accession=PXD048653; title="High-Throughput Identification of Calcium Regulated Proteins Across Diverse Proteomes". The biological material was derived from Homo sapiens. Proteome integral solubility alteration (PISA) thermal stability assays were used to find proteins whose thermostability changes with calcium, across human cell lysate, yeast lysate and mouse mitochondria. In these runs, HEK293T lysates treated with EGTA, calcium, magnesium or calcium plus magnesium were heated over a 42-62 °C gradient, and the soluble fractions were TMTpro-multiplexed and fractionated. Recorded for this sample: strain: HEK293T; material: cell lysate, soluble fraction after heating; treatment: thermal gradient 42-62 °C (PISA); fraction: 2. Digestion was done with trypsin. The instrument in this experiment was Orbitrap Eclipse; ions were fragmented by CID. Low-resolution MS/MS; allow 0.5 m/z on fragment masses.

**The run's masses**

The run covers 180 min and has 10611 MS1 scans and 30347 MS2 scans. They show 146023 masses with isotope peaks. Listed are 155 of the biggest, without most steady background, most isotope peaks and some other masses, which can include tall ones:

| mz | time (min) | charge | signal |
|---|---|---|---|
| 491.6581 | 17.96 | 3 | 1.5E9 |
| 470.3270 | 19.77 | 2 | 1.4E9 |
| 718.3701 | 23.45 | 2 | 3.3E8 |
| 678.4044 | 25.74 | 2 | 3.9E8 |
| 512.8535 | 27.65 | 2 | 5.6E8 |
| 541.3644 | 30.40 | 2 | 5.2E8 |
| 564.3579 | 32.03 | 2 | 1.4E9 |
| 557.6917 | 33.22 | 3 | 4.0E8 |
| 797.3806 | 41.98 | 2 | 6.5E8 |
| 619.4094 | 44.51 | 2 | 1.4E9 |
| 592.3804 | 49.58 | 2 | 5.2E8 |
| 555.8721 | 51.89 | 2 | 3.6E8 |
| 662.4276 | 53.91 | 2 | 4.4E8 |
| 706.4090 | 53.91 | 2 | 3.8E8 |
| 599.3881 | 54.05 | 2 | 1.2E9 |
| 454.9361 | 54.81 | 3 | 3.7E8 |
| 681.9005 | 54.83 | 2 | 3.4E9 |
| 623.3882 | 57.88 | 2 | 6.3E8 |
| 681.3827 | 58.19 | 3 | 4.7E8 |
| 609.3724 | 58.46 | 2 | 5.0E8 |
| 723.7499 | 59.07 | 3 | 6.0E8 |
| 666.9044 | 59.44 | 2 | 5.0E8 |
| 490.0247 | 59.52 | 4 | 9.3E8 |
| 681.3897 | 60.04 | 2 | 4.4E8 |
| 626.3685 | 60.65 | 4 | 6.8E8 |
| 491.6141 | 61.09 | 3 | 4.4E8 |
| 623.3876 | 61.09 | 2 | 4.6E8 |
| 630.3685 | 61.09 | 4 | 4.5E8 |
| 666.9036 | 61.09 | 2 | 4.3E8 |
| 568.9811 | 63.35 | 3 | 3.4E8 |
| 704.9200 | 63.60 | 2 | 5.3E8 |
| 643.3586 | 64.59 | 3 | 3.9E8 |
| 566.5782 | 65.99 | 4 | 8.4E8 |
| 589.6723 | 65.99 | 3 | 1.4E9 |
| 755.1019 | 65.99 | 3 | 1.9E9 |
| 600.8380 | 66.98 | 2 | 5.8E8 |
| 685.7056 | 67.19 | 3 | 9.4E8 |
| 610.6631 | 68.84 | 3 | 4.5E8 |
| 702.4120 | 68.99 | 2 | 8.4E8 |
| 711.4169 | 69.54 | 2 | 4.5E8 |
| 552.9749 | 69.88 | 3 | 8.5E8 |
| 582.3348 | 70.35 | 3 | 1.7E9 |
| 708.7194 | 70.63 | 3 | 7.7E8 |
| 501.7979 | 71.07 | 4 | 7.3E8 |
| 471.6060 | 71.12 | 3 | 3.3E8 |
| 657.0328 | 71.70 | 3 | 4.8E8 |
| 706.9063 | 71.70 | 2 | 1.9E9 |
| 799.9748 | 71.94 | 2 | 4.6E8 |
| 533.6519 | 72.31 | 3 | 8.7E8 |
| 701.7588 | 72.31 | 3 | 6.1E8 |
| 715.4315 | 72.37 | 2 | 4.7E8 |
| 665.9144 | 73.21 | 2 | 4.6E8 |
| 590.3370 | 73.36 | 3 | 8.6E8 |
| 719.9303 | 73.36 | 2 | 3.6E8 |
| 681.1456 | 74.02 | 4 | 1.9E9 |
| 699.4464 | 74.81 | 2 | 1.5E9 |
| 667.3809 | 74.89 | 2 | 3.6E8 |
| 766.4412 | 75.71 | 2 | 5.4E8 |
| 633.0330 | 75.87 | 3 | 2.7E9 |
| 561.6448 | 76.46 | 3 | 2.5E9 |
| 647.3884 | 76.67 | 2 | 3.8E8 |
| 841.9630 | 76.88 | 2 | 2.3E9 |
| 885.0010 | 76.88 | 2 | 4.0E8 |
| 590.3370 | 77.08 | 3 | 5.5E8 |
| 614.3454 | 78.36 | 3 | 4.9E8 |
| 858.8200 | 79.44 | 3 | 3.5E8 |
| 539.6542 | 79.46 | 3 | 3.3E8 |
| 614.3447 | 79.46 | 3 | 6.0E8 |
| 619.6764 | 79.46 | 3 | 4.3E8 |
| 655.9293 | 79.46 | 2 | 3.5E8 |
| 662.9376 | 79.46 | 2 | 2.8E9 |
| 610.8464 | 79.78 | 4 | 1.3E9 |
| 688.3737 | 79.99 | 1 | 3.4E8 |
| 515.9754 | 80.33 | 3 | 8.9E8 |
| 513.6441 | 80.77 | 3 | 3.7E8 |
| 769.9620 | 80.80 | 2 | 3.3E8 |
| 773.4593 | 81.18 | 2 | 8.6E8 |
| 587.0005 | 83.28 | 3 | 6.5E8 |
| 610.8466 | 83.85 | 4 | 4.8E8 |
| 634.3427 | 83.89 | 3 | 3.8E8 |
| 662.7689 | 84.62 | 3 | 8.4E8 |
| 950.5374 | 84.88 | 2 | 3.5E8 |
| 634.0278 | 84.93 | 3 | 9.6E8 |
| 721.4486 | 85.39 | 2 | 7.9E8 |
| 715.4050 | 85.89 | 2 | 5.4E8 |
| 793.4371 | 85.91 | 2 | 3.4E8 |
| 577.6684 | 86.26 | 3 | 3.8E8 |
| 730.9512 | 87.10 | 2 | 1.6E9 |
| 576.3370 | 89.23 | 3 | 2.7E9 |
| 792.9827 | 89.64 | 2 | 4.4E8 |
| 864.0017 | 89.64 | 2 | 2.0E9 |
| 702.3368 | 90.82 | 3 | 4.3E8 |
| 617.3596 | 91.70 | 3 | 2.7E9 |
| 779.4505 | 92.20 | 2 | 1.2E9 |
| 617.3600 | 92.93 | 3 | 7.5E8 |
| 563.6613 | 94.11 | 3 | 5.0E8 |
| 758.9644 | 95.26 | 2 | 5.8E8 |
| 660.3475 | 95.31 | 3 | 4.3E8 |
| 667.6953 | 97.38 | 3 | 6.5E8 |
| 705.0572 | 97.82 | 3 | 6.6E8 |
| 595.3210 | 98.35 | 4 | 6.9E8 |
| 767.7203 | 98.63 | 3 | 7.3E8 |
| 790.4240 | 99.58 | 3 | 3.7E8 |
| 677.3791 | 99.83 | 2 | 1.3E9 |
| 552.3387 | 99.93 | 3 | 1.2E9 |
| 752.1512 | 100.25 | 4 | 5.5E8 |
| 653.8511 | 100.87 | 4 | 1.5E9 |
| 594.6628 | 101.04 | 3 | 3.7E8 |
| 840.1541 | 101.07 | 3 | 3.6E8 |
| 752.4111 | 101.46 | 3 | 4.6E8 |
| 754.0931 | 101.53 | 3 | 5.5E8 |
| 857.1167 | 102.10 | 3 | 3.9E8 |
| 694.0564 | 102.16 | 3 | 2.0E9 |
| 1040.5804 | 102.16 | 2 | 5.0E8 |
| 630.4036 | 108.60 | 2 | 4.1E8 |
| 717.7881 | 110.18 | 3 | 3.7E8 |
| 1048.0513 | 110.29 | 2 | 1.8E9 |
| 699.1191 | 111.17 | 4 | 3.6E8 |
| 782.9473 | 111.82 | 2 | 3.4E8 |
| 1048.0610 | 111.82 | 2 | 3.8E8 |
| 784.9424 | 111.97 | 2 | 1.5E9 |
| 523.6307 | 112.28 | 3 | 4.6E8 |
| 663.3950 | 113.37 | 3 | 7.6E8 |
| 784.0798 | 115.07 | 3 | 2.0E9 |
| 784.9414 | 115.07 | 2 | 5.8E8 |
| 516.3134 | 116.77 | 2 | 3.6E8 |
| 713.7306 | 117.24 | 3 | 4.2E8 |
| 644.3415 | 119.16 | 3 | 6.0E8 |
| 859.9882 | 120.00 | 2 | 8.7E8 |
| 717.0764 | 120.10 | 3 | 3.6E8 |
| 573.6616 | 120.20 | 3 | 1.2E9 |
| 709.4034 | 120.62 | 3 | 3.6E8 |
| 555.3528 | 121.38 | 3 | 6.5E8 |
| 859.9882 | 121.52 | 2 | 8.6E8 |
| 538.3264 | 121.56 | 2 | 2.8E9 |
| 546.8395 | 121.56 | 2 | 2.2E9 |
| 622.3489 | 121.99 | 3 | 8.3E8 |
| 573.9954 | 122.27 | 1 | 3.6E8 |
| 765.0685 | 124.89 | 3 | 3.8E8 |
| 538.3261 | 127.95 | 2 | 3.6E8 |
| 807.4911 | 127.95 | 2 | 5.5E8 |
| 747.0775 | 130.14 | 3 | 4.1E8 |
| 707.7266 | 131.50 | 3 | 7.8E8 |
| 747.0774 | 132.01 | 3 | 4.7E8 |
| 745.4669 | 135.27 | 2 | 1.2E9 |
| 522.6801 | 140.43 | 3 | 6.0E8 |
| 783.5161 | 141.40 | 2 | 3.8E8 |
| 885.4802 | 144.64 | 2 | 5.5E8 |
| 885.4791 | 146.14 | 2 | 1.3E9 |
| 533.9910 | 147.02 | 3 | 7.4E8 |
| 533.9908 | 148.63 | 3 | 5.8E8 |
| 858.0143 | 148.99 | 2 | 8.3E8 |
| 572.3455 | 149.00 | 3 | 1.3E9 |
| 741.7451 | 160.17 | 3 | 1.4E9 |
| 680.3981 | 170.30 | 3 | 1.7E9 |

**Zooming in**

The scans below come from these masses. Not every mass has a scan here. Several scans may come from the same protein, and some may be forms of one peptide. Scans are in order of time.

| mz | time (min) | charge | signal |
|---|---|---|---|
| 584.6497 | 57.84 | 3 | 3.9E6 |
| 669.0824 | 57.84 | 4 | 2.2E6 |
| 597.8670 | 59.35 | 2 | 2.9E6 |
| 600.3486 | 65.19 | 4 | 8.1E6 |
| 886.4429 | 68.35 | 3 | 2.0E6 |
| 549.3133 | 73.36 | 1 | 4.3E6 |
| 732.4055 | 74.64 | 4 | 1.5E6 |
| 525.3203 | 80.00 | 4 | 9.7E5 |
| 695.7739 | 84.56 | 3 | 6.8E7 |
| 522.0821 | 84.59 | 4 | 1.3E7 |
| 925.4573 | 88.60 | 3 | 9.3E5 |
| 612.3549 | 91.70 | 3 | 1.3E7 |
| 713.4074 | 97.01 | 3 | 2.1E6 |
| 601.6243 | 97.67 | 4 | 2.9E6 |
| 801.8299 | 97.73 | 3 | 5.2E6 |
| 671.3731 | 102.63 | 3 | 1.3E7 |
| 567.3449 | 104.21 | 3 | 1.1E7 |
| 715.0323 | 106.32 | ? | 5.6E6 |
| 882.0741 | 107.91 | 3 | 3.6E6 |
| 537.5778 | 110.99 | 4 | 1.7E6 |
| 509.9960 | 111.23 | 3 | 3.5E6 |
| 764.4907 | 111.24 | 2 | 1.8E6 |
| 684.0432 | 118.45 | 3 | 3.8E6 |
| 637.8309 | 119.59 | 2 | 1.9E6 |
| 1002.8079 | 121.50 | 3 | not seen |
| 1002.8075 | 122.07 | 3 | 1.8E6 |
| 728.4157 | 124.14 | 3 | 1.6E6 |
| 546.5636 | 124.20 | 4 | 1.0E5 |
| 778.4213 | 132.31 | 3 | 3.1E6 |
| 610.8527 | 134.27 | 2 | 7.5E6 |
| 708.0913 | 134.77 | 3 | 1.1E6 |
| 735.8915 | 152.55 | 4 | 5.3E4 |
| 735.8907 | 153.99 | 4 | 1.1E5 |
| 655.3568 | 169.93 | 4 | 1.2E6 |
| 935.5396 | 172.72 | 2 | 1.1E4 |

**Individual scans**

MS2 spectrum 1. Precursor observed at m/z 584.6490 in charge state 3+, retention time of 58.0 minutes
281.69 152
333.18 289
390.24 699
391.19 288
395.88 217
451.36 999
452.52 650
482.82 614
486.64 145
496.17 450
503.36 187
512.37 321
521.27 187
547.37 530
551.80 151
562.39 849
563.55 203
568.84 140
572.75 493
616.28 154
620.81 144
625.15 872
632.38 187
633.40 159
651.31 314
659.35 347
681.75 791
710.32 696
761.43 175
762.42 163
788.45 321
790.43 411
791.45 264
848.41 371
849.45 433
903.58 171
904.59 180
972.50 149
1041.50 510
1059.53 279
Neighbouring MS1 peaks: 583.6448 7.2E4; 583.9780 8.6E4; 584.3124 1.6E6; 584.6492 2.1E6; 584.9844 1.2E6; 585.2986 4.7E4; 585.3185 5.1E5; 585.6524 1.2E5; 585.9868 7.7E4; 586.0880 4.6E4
Candidate: [+304.2071]-LNSGGGLSEELGSAR with an M+1 precursor
Chance of being right: 98%
Source protein: Histone-lysine N-methyltransferase EHMT2 (EHMT2, Q96KQ7)
Marked peaks: y_3 333.18, y_4 390.24, y_5 503.36, y_6 632.38, y_7 761.43, y_8 848.41, b_6 790.43, b_6(2+) 395.88, b_7 903.58, b_8(2+) 496.17, b_10(2+) 625.15, b_11(2+) 681.75, b_12(2+) 710.32, b_8-H2O 972.50, b_6 M+1 791.45

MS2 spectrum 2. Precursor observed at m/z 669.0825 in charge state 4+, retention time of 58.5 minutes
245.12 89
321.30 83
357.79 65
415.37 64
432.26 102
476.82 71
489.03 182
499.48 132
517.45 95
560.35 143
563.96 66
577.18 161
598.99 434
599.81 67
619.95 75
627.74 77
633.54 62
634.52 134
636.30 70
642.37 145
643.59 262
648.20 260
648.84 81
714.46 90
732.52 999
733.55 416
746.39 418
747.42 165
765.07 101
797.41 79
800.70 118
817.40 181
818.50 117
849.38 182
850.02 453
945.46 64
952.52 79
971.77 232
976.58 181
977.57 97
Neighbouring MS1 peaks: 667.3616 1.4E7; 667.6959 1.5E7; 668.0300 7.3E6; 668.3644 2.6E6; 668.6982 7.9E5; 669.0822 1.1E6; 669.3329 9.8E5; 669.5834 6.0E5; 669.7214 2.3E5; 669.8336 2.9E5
Candidate: [+304.2071]-VLSQPM[+15.9949]PPTAGEAEQAADQQER
Chance of being right: 90%
Source protein: Hsp70-binding protein 1 (HSPBP1, Q9NZL4)
Marked peaks: y_3 432.26, y_4 560.35, y_6 746.39, y_7 817.40, y_8 945.46, y_16(2+) 849.38, y_18(2+) 971.77, b_2 517.45, b_4 732.52, b_6 976.58, b_6(2+) 489.03, b_12(2+) 765.07, b_13(2+) 800.70, b_2-H2O 499.48, b_4-H2O 714.46, b_4 M+1 733.55, y_6 M+1 747.42, y_7 M+1 818.50, b_6 M+1 977.57

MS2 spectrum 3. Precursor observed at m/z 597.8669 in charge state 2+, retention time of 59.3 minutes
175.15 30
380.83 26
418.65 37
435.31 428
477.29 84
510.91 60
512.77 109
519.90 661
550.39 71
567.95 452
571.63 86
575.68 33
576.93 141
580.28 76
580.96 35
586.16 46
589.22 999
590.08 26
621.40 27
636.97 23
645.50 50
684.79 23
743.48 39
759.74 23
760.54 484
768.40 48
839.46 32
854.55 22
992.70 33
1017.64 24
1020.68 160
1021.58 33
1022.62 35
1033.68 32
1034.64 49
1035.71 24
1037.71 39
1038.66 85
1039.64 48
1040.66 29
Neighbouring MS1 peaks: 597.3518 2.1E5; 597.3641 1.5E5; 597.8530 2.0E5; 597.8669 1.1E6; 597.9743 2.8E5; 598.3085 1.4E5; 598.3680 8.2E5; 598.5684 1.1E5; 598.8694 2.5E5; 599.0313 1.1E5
Candidate: [+304.2071]-ALRDFLR
Chance of being right: 85%
Source protein: Carbonyl reductase [NADPH] 1 (CBR1, P16152) (or a close relative)
Marked peaks: y_1 175.15, y_3 435.31, y_4 550.39, b_3 645.50, b_4 760.54, b_6 1020.68, b_4-NH3 743.48, a_6 992.70, parent-H2O(2+) 589.22, b_6 M+1 1021.58

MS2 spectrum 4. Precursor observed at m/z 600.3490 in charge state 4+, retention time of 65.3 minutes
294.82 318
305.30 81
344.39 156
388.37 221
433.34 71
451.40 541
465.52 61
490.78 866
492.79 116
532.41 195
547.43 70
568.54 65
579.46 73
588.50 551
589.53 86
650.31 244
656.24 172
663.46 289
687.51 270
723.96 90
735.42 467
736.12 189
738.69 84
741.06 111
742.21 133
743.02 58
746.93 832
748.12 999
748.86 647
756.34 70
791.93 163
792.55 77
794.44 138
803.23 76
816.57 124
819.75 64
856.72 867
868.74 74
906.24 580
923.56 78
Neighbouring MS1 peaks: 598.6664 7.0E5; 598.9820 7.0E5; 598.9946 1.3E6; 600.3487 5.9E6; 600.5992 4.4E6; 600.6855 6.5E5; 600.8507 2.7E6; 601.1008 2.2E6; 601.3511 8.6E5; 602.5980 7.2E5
Candidate: [+304.2071]-QVMMENK[+304.2071]LEVHK[+304.2071]
Chance of being right: 99%
Source protein: Ubiquitin carboxyl-terminal hydrolase 47 (USP47, Q96K76)
Marked peaks: y_1 451.40, y_2 588.50, y_2(2+) 294.82, y_3 687.51, y_3(2+) 344.39, y_4 816.57, y_5(2+) 465.52, y_7(2+) 738.69, y_7(3+) 492.79, y_8(2+) 803.23, y_9(2+) 868.74, y_9(3+) 579.46, y_11(3+) 656.24, b_2 532.41, b_3 663.46, b_4 794.44, b_5 923.56, b_7(2+) 735.42, b_8(2+) 791.93, b_9(2+) 856.72, b_10(2+) 906.24, b_11(3+) or y_11-H2O(3+) 650.31, y_2 M+1 589.53

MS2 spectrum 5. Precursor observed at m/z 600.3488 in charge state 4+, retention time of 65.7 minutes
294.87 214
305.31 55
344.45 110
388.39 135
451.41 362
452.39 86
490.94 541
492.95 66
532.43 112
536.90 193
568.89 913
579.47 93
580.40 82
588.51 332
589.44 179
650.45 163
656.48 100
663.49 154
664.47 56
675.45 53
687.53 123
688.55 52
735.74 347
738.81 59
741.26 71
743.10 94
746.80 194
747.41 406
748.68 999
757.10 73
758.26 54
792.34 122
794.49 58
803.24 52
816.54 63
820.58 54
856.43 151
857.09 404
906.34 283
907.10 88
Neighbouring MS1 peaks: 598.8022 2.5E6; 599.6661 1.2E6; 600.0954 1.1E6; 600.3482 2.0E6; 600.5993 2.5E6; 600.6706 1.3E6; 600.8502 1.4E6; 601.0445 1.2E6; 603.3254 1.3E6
Same precursor as scan 4 and at about the same time. Recurring here: that scan's y_3, y_3(2+), y_4, y_7(2+), y_7(3+), y_8(2+), y_9(3+) and y_11(3+).
Candidate: [+304.2071]-QVMMENK[+304.2071]LEVHK[+304.2071]
Chance of being right: 99%
Source protein: Ubiquitin carboxyl-terminal hydrolase 47 (USP47, Q96K76)
Marked peaks: y_1 451.41, y_2 588.51, y_2(2+) 294.87, y_3 687.53, y_3(2+) 344.45, y_4 816.54, y_7(2+) 738.81, y_7(3+) 492.95, y_8(2+) 803.24, y_9(3+) 579.47, y_11(3+) 656.48, b_2 532.43, b_3 663.49, b_4 794.49, b_7(2+) 735.74, b_8(2+) 792.34, b_9(2+) 856.43, b_10(2+) 906.34, y_1 M+1 452.39, b_3 M+1 664.47, y_3 M+1 688.55

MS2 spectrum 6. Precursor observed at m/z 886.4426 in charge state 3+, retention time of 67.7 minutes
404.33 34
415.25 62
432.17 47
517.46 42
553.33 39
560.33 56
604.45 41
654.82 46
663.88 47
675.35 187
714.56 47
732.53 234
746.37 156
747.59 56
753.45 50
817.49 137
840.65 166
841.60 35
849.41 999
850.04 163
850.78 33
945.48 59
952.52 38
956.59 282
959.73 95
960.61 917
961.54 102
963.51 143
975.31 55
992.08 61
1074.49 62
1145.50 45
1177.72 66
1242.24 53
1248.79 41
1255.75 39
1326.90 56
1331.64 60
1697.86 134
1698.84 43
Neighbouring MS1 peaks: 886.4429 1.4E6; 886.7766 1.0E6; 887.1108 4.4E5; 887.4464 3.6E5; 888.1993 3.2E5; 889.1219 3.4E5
Against scan 2, the neutral mass is about 15.99 Da lighter. Shared peaks include that scan's b_2, b_4, y_3, y_4, y_6, y_7, y_8 and y_16(2+). Shifted by that mass, divided by the ion's charge: scan 2's b_6 to 960.61, y_18(2+) to 963.51.
Candidate: [+304.2071]-VLSQPMPPTAGEAEQAADQQER
Chance of being right: 99%
Source protein: Hsp70-binding protein 1 (HSPBP1, Q9NZL4)
Marked peaks: y_3 432.17, y_4 560.33, y_5 675.35, y_6 746.37, y_7 817.49, y_8 945.48, y_9 1074.49, y_10 1145.50, y_12 1331.64, y_16 1697.86, y_16(2+) 849.41, y_18(2+) 963.51, b_1 404.33, b_2 517.46, b_3 604.45, b_4 732.53, b_6 960.61, b_9 1255.75, b_10 1326.90, b_10(2+) 663.88, b_16(2+) 956.59, b_17(2+) 992.08, b_20(2+) 1177.72, b_21(2+) 1242.24, y_3-NH3 415.25, y_16-H2O(2+) 840.65, b_4-H2O 714.56, b_6 M+1 961.54, y_16 M+1 1698.84

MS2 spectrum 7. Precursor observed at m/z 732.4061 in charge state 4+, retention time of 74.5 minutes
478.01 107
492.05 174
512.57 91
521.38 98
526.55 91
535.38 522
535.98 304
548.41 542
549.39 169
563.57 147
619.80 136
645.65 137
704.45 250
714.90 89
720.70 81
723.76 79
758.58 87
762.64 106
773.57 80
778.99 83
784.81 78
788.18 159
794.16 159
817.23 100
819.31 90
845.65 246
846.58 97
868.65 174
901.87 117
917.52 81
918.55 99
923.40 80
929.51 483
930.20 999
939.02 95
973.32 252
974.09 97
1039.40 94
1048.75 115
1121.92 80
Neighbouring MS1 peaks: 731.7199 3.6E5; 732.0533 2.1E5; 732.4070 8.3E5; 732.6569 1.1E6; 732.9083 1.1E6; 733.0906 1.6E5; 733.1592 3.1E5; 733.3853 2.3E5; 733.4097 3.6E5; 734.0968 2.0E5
Candidate: [+304.2071]-IILNSHSPAGSAAISQQDFHPK[+304.2071]
Chance of being right: 99%
Source protein: Ubiquitin carboxyl-terminal hydrolase 24 (USP24, Q9UPU5)
Marked peaks: y_2 548.41, y_11(2+) 773.57, y_12(2+) 817.23, y_15(2+) 929.51, y_16(2+) 973.32, y_18(3+) 723.76, b_4 758.58, b_6(2+) 492.05, b_7(2+) 535.38, b_13(2+) 762.64, b_14(2+) 819.31, b_19(2+) 1121.92, b_16-H2O(2+) 917.52, y_13(2+) or b_5 845.65, y_2 M+1 549.39

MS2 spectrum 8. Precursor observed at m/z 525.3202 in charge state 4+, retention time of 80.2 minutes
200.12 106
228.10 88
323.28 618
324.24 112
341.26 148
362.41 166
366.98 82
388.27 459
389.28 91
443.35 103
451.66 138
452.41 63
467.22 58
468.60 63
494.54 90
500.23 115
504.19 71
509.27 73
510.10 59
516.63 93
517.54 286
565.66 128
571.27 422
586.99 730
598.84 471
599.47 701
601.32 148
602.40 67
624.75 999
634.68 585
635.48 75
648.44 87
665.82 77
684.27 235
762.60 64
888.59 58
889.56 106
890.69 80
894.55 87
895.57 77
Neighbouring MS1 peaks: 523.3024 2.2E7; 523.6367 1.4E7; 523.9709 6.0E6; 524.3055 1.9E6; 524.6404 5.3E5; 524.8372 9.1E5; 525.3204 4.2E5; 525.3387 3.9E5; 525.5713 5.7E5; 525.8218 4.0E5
Candidate: [+304.2071]-NLLSVAYK[+304.2071]NVVGGR
Chance of being right: 90%
Source protein: 14-3-3 protein theta (YWHAQ, P27348)
Marked peaks: y_4 388.27, y_6 601.32, y_7(2+) 517.54, y_8(2+) 598.84, y_9(2+) 634.68, y_10(2+) 684.27, b_3(2+) 323.28, b_4(2+) 366.98, y_4 M+1 389.28, y_6 M+1 602.40

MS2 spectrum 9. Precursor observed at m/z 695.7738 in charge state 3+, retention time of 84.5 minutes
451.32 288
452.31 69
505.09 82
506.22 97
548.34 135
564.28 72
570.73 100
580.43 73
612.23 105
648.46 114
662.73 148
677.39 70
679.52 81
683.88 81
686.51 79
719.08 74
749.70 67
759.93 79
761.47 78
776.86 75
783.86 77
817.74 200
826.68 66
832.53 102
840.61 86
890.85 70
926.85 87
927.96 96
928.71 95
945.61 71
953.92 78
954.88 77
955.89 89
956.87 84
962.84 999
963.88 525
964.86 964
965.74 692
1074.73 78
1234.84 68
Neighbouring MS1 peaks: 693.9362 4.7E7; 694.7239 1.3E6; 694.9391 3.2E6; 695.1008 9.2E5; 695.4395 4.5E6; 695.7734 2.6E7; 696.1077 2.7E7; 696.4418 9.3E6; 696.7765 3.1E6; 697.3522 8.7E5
Candidate: [+304.2071]-TLEIALEQK[+304.2071]K[+304.2071]
Chance of being right: 99%
Source protein: ELKS/Rab6-interacting/CAST family member 1 (ERC1, Q8IUD2)
Marked peaks: y_1 451.32, y_6(2+) 662.73, y_9(2+) 840.61, b_3 648.46, b_4 761.47, b_5 832.53, b_6 945.61, b_7 1074.73, y_1 M+1 452.31

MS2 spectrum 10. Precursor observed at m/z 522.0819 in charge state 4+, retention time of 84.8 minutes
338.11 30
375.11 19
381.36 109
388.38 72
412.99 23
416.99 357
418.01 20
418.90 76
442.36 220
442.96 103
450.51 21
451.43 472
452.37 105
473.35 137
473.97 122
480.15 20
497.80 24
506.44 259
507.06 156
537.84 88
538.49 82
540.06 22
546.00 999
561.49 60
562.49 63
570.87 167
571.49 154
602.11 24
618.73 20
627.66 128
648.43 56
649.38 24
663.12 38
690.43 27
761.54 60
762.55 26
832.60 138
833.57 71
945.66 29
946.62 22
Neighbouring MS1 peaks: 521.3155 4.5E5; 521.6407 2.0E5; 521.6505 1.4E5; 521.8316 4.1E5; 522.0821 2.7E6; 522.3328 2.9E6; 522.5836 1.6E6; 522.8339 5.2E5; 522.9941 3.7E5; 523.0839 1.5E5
The same neutral mass as scan 9, at another charge and at about the same time. Shared peaks include that scan's b_3, b_4, b_5, b_6, y_1 and y_6(2+).
Candidate: [+304.2071]-TLEIALEQK[+304.2071]K[+304.2071]
Chance of being right: 99%
Source protein: ELKS/Rab6-interacting/CAST family member 1 (ERC1, Q8IUD2)
Marked peaks: y_1 451.43, y_3(2+) 506.44, y_4(2+) 570.87, y_5(2+) 627.66, y_6(2+) 663.12, b_3 648.43, b_4 761.54, b_5 832.60, b_5(2+) 416.99, b_6 945.66, b_6(2+) 473.35, b_7(2+) 537.84, b_8(2+) 602.11, y_2(2+) or y_6(3+) 442.36, y_1 M+1 452.37, b_3 M+1 649.38, b_4 M+1 762.55, b_5 M+1 833.57, b_6 M+1 946.62

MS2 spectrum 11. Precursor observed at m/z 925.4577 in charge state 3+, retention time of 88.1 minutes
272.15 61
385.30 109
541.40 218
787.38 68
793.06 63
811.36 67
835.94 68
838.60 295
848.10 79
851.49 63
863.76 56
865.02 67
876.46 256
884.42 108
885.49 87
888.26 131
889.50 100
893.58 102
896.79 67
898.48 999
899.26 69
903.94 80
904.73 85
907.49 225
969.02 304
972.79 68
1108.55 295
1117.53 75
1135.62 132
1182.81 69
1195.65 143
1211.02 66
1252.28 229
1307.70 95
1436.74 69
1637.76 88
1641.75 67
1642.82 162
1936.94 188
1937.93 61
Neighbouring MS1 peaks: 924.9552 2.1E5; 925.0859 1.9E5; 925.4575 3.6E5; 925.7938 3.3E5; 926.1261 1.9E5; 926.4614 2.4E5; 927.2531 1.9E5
Candidate: [+304.2071]-TYSMGGAYTAEQENEPTVGVIPR
Chance of being right: 90%
Source protein: Chromosome-associated kinesin KIF4A (KIF4A, O95239)
Marked peaks: y_2 272.15, y_3 385.30, y_8 838.60, b_4 787.38, b_8 1135.62, b_10 1307.70, b_11 1436.74, b_14(2+) 904.73, b_15 1936.94, b_15(2+) 969.02, b_20(2+) 1195.65, b_21(2+) 1252.28, y_15-H2O(2+) 811.36, b_18-H2O(2+) 1108.55, y_5 or a_2 541.40, b_15 M+1 1937.93

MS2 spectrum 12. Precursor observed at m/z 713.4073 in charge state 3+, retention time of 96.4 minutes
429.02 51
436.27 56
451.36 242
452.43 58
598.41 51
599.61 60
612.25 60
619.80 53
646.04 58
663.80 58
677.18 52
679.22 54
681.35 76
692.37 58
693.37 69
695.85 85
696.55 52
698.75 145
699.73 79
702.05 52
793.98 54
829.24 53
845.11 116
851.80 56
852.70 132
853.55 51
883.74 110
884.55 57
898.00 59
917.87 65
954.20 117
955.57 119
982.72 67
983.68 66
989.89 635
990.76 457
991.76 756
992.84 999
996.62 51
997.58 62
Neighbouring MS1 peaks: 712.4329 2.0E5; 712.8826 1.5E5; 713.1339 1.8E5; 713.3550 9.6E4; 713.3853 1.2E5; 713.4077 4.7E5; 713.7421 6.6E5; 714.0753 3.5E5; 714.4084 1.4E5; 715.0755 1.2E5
Candidate: [+304.2071]-MC[+57.0215]WTLC[+57.0215]VK[+304.2071]K[+304.2071]
Chance of being right: 90%
Source protein: Switch-associated protein 70 (SWAP70, Q9UH65)
Marked peaks: y_1 451.36, y_2 883.74, y_3 982.72, y_6(2+) 679.22, b_1 436.27, b_5 996.62, y_1 M+1 452.43, y_2 M+1 884.55

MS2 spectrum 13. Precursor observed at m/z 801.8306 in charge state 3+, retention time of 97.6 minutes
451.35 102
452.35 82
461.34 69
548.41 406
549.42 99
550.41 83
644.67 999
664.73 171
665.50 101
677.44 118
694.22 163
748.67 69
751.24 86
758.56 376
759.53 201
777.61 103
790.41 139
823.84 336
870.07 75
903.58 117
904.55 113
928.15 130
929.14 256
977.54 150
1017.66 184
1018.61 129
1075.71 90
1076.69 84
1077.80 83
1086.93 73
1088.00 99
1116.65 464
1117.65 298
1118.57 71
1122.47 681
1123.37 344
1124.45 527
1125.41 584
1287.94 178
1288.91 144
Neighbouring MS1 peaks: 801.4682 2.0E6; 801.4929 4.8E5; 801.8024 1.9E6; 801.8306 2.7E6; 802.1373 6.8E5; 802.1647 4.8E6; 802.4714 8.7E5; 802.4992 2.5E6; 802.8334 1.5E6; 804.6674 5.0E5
Candidate: [+304.2071]-EENLLNVPK[+304.2071]PLPK[+304.2071]
Chance of being right: 99%
Source protein: CREB-regulated transcription coactivator 3 (CRTC3, Q6UUV7)
Marked peaks: y_1 451.35, y_2 548.41, y_4 758.56, y_6 1287.94, y_6(2+) 644.67, y_7(2+) 694.22, y_8(2+) 751.24, b_3 677.44, b_4 790.41, b_5 903.58, b_6 1017.66, b_7 1116.65, b_9(2+) 823.84, y_2 M+1 549.42, y_4 M+1 759.53, b_6 M+1 1018.61, b_7 M+1 1117.65, y_6 M+1 1288.91

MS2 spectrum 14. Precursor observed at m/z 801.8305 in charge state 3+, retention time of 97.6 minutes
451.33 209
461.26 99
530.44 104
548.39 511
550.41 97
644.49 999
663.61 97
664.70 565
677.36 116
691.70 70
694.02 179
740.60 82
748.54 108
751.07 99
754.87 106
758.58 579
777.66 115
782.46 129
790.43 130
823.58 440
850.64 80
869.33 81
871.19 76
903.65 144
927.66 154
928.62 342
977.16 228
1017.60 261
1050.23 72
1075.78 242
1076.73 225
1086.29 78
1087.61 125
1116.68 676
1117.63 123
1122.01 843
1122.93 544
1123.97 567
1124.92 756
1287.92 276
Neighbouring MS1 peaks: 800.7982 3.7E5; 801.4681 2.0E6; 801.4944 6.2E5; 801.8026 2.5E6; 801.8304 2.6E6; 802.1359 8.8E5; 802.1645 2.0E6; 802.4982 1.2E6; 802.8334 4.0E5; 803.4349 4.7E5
Same precursor as scan 13 and at about the same time. Recurring here: scan 13's b_9(2+), y_1, y_2, y_4, y_6, y_6(2+), y_7(2+) and y_8(2+).
Candidate: [+304.2071]-EENLLNVPK[+304.2071]PLPK[+304.2071]
Chance of being right: 99%
Source protein: CREB-regulated transcription coactivator 3 (CRTC3, Q6UUV7)
Marked peaks: y_1 451.33, y_2 548.39, y_4 758.58, y_6 1287.92, y_6(2+) 644.49, y_7(2+) 694.02, y_8(2+) 751.07, b_3 677.36, b_4 790.43, b_5 903.65, b_6 1017.60, b_7 1116.68, b_9(2+) 823.58, b_11(2+) 928.62, y_2-H2O 530.44, y_4-H2O 740.60, b_7 M+1 1117.63

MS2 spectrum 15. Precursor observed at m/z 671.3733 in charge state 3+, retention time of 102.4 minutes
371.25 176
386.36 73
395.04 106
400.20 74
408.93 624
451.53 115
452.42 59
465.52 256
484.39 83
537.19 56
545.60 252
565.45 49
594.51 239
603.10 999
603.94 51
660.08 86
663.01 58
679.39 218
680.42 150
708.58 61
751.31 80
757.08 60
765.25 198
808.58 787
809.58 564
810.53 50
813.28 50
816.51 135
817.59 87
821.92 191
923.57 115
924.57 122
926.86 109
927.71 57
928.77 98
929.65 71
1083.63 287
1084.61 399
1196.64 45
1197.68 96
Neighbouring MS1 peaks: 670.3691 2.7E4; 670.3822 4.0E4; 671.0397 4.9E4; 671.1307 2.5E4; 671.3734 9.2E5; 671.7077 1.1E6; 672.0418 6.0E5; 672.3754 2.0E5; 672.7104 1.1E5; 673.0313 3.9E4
Candidate: [+304.2071]-FINHLC[+57.0215]DPNIIPVR
Chance of being right: 99%
Source protein: Histone-lysine N-methyltransferase EHMT2 (EHMT2, Q96KQ7)
Marked peaks: y_3 371.25, y_4 484.39, y_7 808.58, y_8 923.57, y_9 1083.63, y_10 1196.64, b_2 565.45, b_3 679.39, b_4 816.51, b_4(2+) 408.93, b_5(2+) 465.52, b_6(2+) 545.60, b_7(2+) 603.10, b_9(2+) 708.58, b_10(2+) 765.25, b_11(2+) 821.92, b_4 M+1 817.59

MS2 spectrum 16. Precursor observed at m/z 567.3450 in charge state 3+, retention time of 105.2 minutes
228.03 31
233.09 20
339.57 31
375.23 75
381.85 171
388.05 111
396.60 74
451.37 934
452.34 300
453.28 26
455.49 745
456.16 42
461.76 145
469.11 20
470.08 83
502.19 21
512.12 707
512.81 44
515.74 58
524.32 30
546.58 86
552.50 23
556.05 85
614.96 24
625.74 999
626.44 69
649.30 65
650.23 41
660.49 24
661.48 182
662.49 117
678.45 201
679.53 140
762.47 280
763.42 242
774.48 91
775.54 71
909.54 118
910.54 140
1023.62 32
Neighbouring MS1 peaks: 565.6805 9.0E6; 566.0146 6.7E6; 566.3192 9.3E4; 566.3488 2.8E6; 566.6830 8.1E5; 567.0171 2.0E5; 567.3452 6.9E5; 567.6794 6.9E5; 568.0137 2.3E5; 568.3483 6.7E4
Candidate: [+304.2071]-SQEIFLNLK[+304.2071]
Chance of being right: 99%
Source protein: Kinetochore protein Nuf2 (NUF2, Q9BZD4)
Marked peaks: y_1 451.37, y_3 678.45, y_5(2+) 470.08, b_3 649.30, b_4 762.47, b_4(2+) 381.85, b_5 909.54, b_5(2+) 455.49, b_6(2+) 512.12, b_8(2+) 625.74, y_3-H2O 660.49, y_3-NH3 661.48, y_1 M+1 452.34

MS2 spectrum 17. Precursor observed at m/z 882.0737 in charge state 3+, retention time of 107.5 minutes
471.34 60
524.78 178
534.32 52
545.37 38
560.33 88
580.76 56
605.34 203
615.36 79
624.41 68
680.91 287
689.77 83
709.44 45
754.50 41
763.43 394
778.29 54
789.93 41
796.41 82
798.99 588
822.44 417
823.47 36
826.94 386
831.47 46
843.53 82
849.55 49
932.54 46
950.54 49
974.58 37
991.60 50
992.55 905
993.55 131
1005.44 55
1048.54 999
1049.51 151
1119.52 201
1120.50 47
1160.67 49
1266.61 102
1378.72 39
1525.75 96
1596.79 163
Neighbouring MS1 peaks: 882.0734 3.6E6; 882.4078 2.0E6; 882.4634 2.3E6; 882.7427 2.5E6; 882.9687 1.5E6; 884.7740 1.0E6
Candidate: [+304.2071]-SAMDSPVPASMFAPEPSS[+79.9663]PGAAR
Chance of being right: 70%
Competing matches: [+304.2071]-SAMDSPVPASMFAPEPS[+79.9663]SPGAAR [15%]
Source protein: GTP-binding protein 1 (GTPBP1, O00178)
Marked peaks (top candidate): y_5 471.34, y_8 822.44, y_10 1048.54, y_10(2+) 524.78, y_11 1119.52, y_11(2+) 560.33, y_12 1266.61, y_16(2+) 826.94, b_4 709.44, b_5 796.41, b_7 992.55, b_8(2+) 545.37, b_9 1160.67, b_10(2+) 624.41, b_11 1378.72, b_11(2+) 689.77, b_12 1525.75, b_12(2+) 763.43, b_13 1596.79, b_13(2+) 798.99, y_10-H3PO4 950.54, b_7-H2O 974.58, b_11-H2O(2+) 680.91, b_12-H2O(2+) 754.50, b_13-H2O(2+) 789.93, y_8 M+1 823.47, b_7 M+1 993.55, y_10 M+1 1049.51, y_11 M+1 1120.50

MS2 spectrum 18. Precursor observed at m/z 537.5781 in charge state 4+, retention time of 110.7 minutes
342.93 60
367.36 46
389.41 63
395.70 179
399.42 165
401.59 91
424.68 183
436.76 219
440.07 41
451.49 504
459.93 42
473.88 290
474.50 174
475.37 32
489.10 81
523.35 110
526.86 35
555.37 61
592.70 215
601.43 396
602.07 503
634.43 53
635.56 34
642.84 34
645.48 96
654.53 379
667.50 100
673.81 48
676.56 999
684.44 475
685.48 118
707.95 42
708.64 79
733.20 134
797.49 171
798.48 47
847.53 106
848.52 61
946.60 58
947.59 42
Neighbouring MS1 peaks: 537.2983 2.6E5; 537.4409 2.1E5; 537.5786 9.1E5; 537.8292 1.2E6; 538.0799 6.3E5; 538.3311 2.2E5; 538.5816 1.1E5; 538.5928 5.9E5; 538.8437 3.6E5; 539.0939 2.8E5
Candidate: [+304.2071]-TDIVGGVPIITPTQK[+304.2071]
Chance of being right: 99%
Source protein: Pleckstrin homology domain-containing family A member 1 (PLEKHA1, Q9HB21)
Marked peaks: y_1 451.49, y_4(2+) 389.41, y_8(2+) 601.43, y_11(2+) 707.95, b_3 634.43, b_6 847.53, b_7 946.60, b_7(2+) 473.88, b_6 M+1 848.52, b_7 M+1 947.59

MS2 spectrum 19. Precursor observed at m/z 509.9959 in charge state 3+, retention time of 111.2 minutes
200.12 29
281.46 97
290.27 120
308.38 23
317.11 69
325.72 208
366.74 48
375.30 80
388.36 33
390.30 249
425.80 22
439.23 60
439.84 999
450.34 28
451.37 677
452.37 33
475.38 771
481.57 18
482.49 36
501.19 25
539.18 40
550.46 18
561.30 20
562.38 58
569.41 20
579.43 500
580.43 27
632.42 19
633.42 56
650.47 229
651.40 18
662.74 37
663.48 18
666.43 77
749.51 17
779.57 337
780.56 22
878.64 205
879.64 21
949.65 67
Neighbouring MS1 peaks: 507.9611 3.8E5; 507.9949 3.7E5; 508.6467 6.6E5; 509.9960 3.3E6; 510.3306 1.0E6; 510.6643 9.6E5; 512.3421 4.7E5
Candidate: [+304.2071]-LTFLVAQK[+304.2071]
Chance of being right: 90%
Marked peaks: y_1 451.37, y_2 579.43, y_2(2+) 290.27, y_3 650.47, y_3(2+) 325.72, y_4 749.51, y_4(2+) 375.30, b_3 666.43, b_4 779.57, b_5 878.64, b_5(2+) 439.84, b_6 949.65, b_6(2+) 475.38, y_2-NH3 562.38, y_2-H2O(2+) 281.46, y_3-H2O 632.42, y_3-NH3 633.42, b_4(2+) or a_1 390.30, y_1 M+1 452.37, y_2 M+1 580.43, y_3 M+1 651.40, b_4 M+1 780.56, b_5 M+1 879.64

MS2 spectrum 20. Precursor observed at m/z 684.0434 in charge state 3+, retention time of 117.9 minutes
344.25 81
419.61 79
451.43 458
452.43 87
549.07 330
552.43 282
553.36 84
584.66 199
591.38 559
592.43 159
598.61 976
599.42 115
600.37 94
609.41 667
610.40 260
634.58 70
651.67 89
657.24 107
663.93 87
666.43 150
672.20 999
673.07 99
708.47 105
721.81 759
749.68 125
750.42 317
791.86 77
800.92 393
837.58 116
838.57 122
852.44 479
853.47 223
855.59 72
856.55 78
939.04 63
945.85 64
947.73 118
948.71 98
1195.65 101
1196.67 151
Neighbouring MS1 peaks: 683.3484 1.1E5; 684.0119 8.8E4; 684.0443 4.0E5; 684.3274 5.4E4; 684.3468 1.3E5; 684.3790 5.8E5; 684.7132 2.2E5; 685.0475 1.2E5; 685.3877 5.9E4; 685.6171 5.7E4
Candidate: [+304.2071]-EDGM[+15.9949]VPFVFVGTK[+304.2071]
Chance of being right: 99%
Source protein: RNA-binding protein FXR1 (FXR1, P51114)
Marked peaks: y_1 451.43, y_2 552.43, y_3 609.41, y_4 708.47, y_5 855.59, b_5 852.44, b_7(2+) 549.07, b_8 1195.65, b_8(2+) 598.61, b_9(2+) 672.20, b_10(2+) 721.81, y_5-H2O 837.58, y_5-NH3 838.57, y_1 M+1 452.43, y_2 M+1 553.36, y_3 M+1 610.40, b_5 M+1 853.47

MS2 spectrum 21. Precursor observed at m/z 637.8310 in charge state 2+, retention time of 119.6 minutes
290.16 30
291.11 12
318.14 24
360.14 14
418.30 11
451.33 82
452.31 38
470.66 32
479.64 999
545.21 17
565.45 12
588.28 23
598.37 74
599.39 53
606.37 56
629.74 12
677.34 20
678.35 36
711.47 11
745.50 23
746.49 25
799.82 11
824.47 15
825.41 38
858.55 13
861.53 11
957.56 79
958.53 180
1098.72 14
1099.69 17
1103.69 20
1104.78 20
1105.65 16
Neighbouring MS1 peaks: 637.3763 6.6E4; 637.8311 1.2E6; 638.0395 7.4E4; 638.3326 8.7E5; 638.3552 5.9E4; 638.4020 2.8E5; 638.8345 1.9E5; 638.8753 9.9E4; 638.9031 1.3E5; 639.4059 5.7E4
Candidate: not identified

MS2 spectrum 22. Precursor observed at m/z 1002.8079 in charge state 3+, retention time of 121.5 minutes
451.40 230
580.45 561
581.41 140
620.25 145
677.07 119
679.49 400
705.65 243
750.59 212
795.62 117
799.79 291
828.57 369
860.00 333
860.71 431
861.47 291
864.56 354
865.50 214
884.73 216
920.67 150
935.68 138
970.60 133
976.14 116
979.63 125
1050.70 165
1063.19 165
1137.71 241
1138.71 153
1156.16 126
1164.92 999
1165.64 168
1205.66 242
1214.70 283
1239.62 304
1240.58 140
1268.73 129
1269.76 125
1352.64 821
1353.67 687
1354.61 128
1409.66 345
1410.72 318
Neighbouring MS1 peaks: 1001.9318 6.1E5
Candidate: [+304.2071]-DC[+57.0215]QESDEALGPTMMSWNAVEK[+304.2071]
Chance of being right: 99%
Source protein: Serine/threonine-protein kinase greatwall (MASTL, Q96GX5)
Marked peaks: y_1 451.40, y_2 580.45, y_3 679.49, y_4 750.59, y_5 864.56, y_6 1050.70, y_7 1137.71, y_8 1268.73, y_11(2+) 799.79, y_13(2+) 884.73, b_8 1239.62, b_9 1352.64, b_9(2+) 677.07, b_10 1409.66, b_10(2+) 705.65, b_14(2+) 935.68, b_18(2+) 1164.92, b_12-H2O(2+) 795.62, b_16-H2O(2+) 1063.19, y_2 M+1 581.41, y_5 M+1 865.50, y_7 M+1 1138.71, b_8 M+1 1240.58, y_8 M+1 1269.76, b_9 M+1 1353.67, b_10 M+1 1410.72

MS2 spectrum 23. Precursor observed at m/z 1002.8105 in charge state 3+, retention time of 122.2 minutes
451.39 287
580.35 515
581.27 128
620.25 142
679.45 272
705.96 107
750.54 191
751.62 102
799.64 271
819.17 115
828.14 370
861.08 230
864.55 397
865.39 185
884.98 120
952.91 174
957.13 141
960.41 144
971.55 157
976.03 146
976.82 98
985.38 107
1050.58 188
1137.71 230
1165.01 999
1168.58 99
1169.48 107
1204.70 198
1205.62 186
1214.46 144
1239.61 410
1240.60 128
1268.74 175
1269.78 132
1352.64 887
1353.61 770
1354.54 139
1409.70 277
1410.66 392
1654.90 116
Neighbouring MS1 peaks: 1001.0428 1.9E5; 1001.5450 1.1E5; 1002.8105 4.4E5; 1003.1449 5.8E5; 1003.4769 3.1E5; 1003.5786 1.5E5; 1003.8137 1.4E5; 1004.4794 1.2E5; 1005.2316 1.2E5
Same precursor as scan 22. Shared peaks include that scan's y_1, y_3, y_4, y_5, y_6, y_7, y_8 and y_11(2+).
Candidate: [+304.2071]-DC[+57.0215]QESDEALGPTMMSWNAVEK[+304.2071]
Chance of being right: 99%
Source protein: Serine/threonine-protein kinase greatwall (MASTL, Q96GX5)
Marked peaks: y_1 451.39, y_3 679.45, y_4 750.54, y_5 864.55, y_6 1050.58, y_7 1137.71, y_8 1268.74, y_11(2+) 799.64, y_12 1654.90, y_12(2+) 828.14, b_7 1168.58, b_8 1239.61, b_9 1352.64, b_10 1409.70, y_12-H2O(2+) 819.17, b_13-H2O(2+) 861.08, b_2 or y_2 580.35, y_19(2+) or b_19(2+) 1214.46, y_4 M+1 751.62, y_5 M+1 865.39, b_8 M+1 1240.60, y_8 M+1 1269.78, b_9 M+1 1353.61

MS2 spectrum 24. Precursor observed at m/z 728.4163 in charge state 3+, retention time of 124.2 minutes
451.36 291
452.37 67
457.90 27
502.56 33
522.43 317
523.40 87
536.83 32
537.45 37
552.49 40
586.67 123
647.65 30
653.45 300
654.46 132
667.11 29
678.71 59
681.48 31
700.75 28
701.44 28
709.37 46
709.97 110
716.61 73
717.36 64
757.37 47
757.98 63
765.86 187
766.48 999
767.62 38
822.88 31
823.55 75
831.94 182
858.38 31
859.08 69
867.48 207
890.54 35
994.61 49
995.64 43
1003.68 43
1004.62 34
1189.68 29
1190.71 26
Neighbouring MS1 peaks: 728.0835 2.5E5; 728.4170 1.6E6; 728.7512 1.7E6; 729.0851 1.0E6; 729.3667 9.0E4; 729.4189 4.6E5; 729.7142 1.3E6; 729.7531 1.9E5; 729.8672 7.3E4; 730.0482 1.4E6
Candidate: [+304.2071]-QGLLSEASVNNLMAK[+304.2071]
Chance of being right: 99%
Source protein: Mediator of RNA polymerase II transcription subunit 24 (MED24, O75448)
Marked peaks: y_1 451.36, y_2 522.43, y_3 653.45, y_4 766.48, y_6 994.61, b_4 716.61, b_7 1003.68, b_7(2+) 502.56, b_9 1189.68, b_12(2+) 765.86, b_13(2+) 831.94, b_8-H2O(2+) 536.83, b_9-H2O(2+) 586.67, y_1 M+1 452.37, y_2 M+1 523.40, y_3 M+1 654.46, y_4 M+1 767.62, b_7 M+1 1004.62, b_9 M+1 1190.71

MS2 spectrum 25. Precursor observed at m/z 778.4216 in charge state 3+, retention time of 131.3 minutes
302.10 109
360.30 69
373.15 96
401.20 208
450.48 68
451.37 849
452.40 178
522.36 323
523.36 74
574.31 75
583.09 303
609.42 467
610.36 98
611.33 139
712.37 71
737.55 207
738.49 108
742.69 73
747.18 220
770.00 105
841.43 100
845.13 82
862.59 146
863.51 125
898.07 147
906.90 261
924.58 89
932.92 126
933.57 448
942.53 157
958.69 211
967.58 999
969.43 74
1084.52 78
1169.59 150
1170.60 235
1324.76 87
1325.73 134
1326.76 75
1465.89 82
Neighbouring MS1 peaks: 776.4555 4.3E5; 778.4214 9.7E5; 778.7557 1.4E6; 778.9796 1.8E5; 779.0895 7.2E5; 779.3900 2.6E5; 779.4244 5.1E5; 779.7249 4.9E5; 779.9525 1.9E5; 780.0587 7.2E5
Candidate: GEDVPLTEQTVSQVLQSAK[+304.2071]
Chance of being right: 99%
Source protein: Coatomer subunit zeta-1 (COPZ1, P61923)
Marked peaks: y_1 451.37, y_2 522.36, y_3 609.42, y_4 737.55, y_8(2+) 583.09, y_11(2+) 747.18, b_3 302.10, b_4 401.20, b_6 611.33, b_7 712.37, b_8 841.43, b_9 969.43, b_11 1169.59, b_14(2+) 742.69, b_17(2+) 906.90, y_4-H2O(2+) 360.30, b_18-H2O(2+) 932.92, a_4 373.15, y_1 M+1 452.40, y_2 M+1 523.36, y_3 M+1 610.36, y_4 M+1 738.49

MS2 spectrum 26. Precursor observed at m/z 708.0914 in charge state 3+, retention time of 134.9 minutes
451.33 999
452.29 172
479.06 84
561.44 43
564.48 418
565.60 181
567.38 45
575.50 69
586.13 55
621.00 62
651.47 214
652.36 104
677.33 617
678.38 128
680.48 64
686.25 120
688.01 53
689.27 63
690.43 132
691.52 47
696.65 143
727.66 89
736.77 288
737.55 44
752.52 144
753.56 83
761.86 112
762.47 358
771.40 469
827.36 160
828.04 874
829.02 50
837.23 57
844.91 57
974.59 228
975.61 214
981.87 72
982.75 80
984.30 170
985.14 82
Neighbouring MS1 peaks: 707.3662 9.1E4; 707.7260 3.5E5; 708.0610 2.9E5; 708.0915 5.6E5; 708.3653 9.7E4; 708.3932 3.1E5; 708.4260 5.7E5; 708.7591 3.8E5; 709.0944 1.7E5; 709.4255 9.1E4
Candidate: [+304.2071]-ESGVPSLPVSLTSIK[+304.2071]
Chance of being right: 99%
Source protein: Zinc finger protein 608 (ZNF608, Q9ULD9)
Marked peaks: y_1 451.33, y_2 564.48, y_3 651.47, y_4 752.52, y_14(2+) 844.91, b_4 677.33, b_7 974.59, b_11(2+) 686.25, b_12(2+) 736.77, b_12-H2O(2+) 727.66, y_1 M+1 452.29, y_2 M+1 565.60, y_3 M+1 652.36, b_4 M+1 678.38, y_4 M+1 753.56

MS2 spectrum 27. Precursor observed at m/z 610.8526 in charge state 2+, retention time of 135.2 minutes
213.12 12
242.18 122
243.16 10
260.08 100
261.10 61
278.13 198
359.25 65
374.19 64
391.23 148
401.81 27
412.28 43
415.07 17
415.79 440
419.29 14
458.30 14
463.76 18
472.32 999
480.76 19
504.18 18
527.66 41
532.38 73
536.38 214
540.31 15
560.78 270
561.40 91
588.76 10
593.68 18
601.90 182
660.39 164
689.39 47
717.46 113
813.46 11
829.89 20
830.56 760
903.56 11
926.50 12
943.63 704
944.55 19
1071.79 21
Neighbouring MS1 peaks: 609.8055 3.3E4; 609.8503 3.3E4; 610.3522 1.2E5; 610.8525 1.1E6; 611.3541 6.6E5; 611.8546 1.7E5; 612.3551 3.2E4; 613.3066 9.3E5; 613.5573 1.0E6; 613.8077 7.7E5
Candidate: [+304.2071]-NLQGLLQM
Chance of being right: 99%
Source protein: Hsp70-binding protein 1 (HSPBP1, Q9NZL4)
Marked peaks: y_2 278.13, y_3 391.23, y_5 561.40, y_6 689.39, b_1 419.29, b_2 532.38, b_3 660.39, b_4 717.46, b_5 830.56, b_6 943.63, b_7 1071.79, y_2-H2O 260.08, y_3-NH3 374.19, parent-H2O(2+) 601.90, b_6 M+1 944.55

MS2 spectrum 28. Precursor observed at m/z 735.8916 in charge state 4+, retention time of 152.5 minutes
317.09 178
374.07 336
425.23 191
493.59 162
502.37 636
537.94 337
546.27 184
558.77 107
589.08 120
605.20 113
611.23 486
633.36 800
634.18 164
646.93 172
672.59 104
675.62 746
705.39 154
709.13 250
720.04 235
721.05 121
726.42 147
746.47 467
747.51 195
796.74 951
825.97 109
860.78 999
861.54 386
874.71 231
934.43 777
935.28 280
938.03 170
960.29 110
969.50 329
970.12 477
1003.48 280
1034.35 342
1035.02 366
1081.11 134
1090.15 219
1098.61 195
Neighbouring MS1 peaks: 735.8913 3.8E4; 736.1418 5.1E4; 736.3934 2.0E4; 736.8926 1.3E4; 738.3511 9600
Candidate: [+304.2071]-EQALQEAM[+15.9949]EQ[+0.9840]LEQLELERK[+304.2071]
Chance of being right: 70%
Competing matches: [+304.2071]-EQALQEAM[+15.9949]EQLEQ[+0.9840]LELERK[+304.2071] [10%]
Source protein: Switch-associated protein 70 (SWAP70, Q9UH65)
Marked peaks (top candidate): y_4(2+) 425.23, y_6(2+) 546.27, y_11(2+) 860.78, y_12(2+) 934.43, y_13(2+) 969.50, y_13(3+) 646.93, y_14(2+) 1034.35, b_3 633.36, b_4 746.47, b_5 874.71, b_6 1003.48, b_3 M+1 634.18, b_4 M+1 747.51

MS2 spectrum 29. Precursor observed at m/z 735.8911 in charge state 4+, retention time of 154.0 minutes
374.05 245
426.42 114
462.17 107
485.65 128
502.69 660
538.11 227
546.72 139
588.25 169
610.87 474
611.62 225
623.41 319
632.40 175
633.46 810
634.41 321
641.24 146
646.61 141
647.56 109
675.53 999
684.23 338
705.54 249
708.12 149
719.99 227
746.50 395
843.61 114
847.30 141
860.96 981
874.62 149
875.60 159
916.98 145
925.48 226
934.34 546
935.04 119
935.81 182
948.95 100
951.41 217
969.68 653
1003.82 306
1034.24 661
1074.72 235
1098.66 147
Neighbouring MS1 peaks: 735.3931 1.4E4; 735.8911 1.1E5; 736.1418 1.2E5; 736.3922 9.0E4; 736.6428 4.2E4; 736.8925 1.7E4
Candidate: [+304.2071]-EQALQEAM[+15.9949]EQLEQ[+0.9840]LELERK[+304.2071]
Chance of being right: 95%
Source protein: Switch-associated protein 70 (SWAP70, Q9UH65)
Marked peaks: y_6(2+) 546.72, y_7(2+) 610.87, y_12(2+) 934.34, y_12(3+) 623.41, y_13(2+) 969.68, y_14(2+) 1034.24, b_3 633.46, b_4 746.50, b_4(2+) 374.05, b_5 874.62, b_6 1003.82, b_7 1074.72, y_8(2+) or b_9(2+) 675.53, b_12(2+) or y_11(2+) 860.96, b_3 M+1 634.41

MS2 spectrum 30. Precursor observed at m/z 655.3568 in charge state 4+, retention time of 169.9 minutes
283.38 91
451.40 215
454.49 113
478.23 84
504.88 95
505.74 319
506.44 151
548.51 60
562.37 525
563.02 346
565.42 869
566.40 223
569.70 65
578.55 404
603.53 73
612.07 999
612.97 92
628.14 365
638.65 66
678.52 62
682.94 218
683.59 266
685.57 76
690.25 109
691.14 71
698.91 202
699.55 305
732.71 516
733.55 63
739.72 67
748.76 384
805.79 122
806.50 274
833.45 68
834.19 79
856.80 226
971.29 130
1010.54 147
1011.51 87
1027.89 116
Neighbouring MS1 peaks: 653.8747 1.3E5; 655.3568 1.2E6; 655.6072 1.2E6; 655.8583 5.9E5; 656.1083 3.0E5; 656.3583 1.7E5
Candidate: [+304.2071]-ANNSDFGLVAAVFTNDINK[+304.2071]
Chance of being right: 99%
Source protein: Retinal dehydrogenase 2 (ALDH1A2, O94788)
Marked peaks: y_1 451.40, y_2 565.42, y_2(2+) 283.38, y_3 678.52, y_5(2+) 454.49, y_6(2+) 504.88, y_7(2+) 578.55, y_8(2+) 628.14, y_10(2+) 698.91, y_11(2+) 748.76, y_13(2+) 833.45, b_5 806.50, b_7 1010.54, b_8(2+) 562.37, b_9(2+) 612.07, b_11(2+) 682.94, b_12(2+) 732.71, b_14(2+) 856.80, b_16(2+) 971.29, b_17(2+) 1027.89, y_2-NH3 548.51, y_11-H2O(2+) 739.72, b_10-H2O(2+) 638.65, y_2 M+1 566.40, b_7 M+1 1011.51

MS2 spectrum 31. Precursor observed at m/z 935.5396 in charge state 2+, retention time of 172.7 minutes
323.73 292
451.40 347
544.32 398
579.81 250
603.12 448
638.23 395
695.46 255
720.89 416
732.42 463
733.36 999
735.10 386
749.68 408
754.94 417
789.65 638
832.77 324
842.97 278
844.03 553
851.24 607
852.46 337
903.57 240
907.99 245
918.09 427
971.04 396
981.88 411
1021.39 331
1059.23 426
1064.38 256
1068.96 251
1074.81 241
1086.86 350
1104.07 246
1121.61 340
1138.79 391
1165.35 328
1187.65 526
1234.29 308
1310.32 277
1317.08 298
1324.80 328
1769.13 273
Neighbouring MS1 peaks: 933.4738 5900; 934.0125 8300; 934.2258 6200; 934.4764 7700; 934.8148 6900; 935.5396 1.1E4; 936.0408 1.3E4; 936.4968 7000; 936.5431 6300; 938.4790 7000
Candidate: no peptide assigned

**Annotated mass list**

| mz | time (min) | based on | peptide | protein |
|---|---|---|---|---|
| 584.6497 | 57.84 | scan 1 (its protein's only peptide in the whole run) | [+304.2071]-LNSGGGLSEELGSAR with an M+1 precursor | EHMT2 (rests on one peptide) |
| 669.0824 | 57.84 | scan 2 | [+304.2071]-VLSQPM[+15.9949]PPTAGEAEQAADQQER | HSPBP1 |
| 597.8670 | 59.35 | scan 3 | [+304.2071]-ALRDFLR | CBR1 (or a close relative) |
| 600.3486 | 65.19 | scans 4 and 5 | [+304.2071]-QVMMENK[+304.2071]LEVHK[+304.2071] | USP47 |
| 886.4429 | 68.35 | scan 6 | [+304.2071]-VLSQPMPPTAGEAEQAADQQER | HSPBP1 |
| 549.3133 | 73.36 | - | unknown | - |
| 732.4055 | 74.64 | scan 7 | [+304.2071]-IILNSHSPAGSAAISQQDFHPK[+304.2071] | USP24 |
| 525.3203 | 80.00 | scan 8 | [+304.2071]-NLLSVAYK[+304.2071]NVVGGR | YWHAQ |
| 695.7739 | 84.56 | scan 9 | [+304.2071]-TLEIALEQK[+304.2071]K[+304.2071] | ERC1 |
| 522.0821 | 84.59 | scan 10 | [+304.2071]-TLEIALEQK[+304.2071]K[+304.2071] | ERC1 |
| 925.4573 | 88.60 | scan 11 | [+304.2071]-TYSMGGAYTAEQENEPTVGVIPR | KIF4A |
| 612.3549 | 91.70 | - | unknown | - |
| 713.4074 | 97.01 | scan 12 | [+304.2071]-MC[+57.0215]WTLC[+57.0215]VK[+304.2071]K[+304.2071] | SWAP70 |
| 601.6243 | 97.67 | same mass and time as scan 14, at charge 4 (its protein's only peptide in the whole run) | [+304.2071]-EENLLNVPK[+304.2071]PLPK[+304.2071] | CRTC3 (rests on one peptide) |
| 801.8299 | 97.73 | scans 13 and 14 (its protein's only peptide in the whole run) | [+304.2071]-EENLLNVPK[+304.2071]PLPK[+304.2071] | CRTC3 (rests on one peptide) |
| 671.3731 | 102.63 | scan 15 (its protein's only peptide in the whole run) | [+304.2071]-FINHLC[+57.0215]DPNIIPVR | EHMT2 (rests on one peptide) |
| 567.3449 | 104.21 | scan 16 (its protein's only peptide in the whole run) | [+304.2071]-SQEIFLNLK[+304.2071] | NUF2 (rests on one peptide) |
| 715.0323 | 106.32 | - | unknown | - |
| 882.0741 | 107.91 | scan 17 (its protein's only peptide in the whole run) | [+304.2071]-SAMDSPVPASMFAPEPSS[+79.9663]PGAAR (site uncertain) | GTPBP1 (rests on one peptide) |
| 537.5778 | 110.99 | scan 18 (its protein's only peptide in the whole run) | [+304.2071]-TDIVGGVPIITPTQK[+304.2071] | PLEKHA1 (rests on one peptide) |
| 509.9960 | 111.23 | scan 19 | [+304.2071]-LTFLVAQK[+304.2071] | - |
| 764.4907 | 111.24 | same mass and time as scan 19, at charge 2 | [+304.2071]-LTFLVAQK[+304.2071] | - |
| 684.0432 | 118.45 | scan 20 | [+304.2071]-EDGM[+15.9949]VPFVFVGTK[+304.2071] | FXR1 |
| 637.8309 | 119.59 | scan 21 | unknown | - |
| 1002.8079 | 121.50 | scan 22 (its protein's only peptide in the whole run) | [+304.2071]-DC[+57.0215]QESDEALGPTMMSWNAVEK[+304.2071] | MASTL (rests on one peptide) |
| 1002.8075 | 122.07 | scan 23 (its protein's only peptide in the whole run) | [+304.2071]-DC[+57.0215]QESDEALGPTMMSWNAVEK[+304.2071] | MASTL (rests on one peptide) |
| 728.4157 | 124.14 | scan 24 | [+304.2071]-QGLLSEASVNNLMAK[+304.2071] | MED24 |
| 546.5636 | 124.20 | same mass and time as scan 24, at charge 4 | [+304.2071]-QGLLSEASVNNLMAK[+304.2071] | MED24 |
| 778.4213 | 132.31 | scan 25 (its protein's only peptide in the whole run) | GEDVPLTEQTVSQVLQSAK[+304.2071] | COPZ1 (rests on one peptide) |
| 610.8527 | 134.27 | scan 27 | [+304.2071]-NLQGLLQM | HSPBP1 |
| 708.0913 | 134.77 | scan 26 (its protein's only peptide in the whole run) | [+304.2071]-ESGVPSLPVSLTSIK[+304.2071] | ZNF608 (rests on one peptide) |
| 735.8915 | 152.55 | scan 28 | [+304.2071]-EQALQEAM[+15.9949]EQ[+0.9840]LEQLELERK[+304.2071] (site uncertain) | SWAP70 |
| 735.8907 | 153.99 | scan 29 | [+304.2071]-EQALQEAM[+15.9949]EQLEQ[+0.9840]LELERK[+304.2071] | SWAP70 |
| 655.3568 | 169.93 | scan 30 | [+304.2071]-ANNSDFGLVAAVFTNDINK[+304.2071] | ALDH1A2 |
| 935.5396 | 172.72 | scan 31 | unknown | - |

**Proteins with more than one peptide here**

- Scans 1 and 15: 2 peptides of Histone-lysine N-methyltransferase EHMT2 (EHMT2, Q96KQ7). These scans cover residues 230-244 and 1110-1123 of its 1210 residues.
- Scans 2, 6 and 27: 2 peptides of Hsp70-binding protein 1 (HSPBP1, Q9NZL4). These scans cover residues 44-51 and 99-120 of its 359 residues.
- Scans 12, 28 and 29: 2 peptides of Switch-associated protein 70 (SWAP70, Q9UH65). These scans cover residues 93-101 and 493-511 of its 585 residues.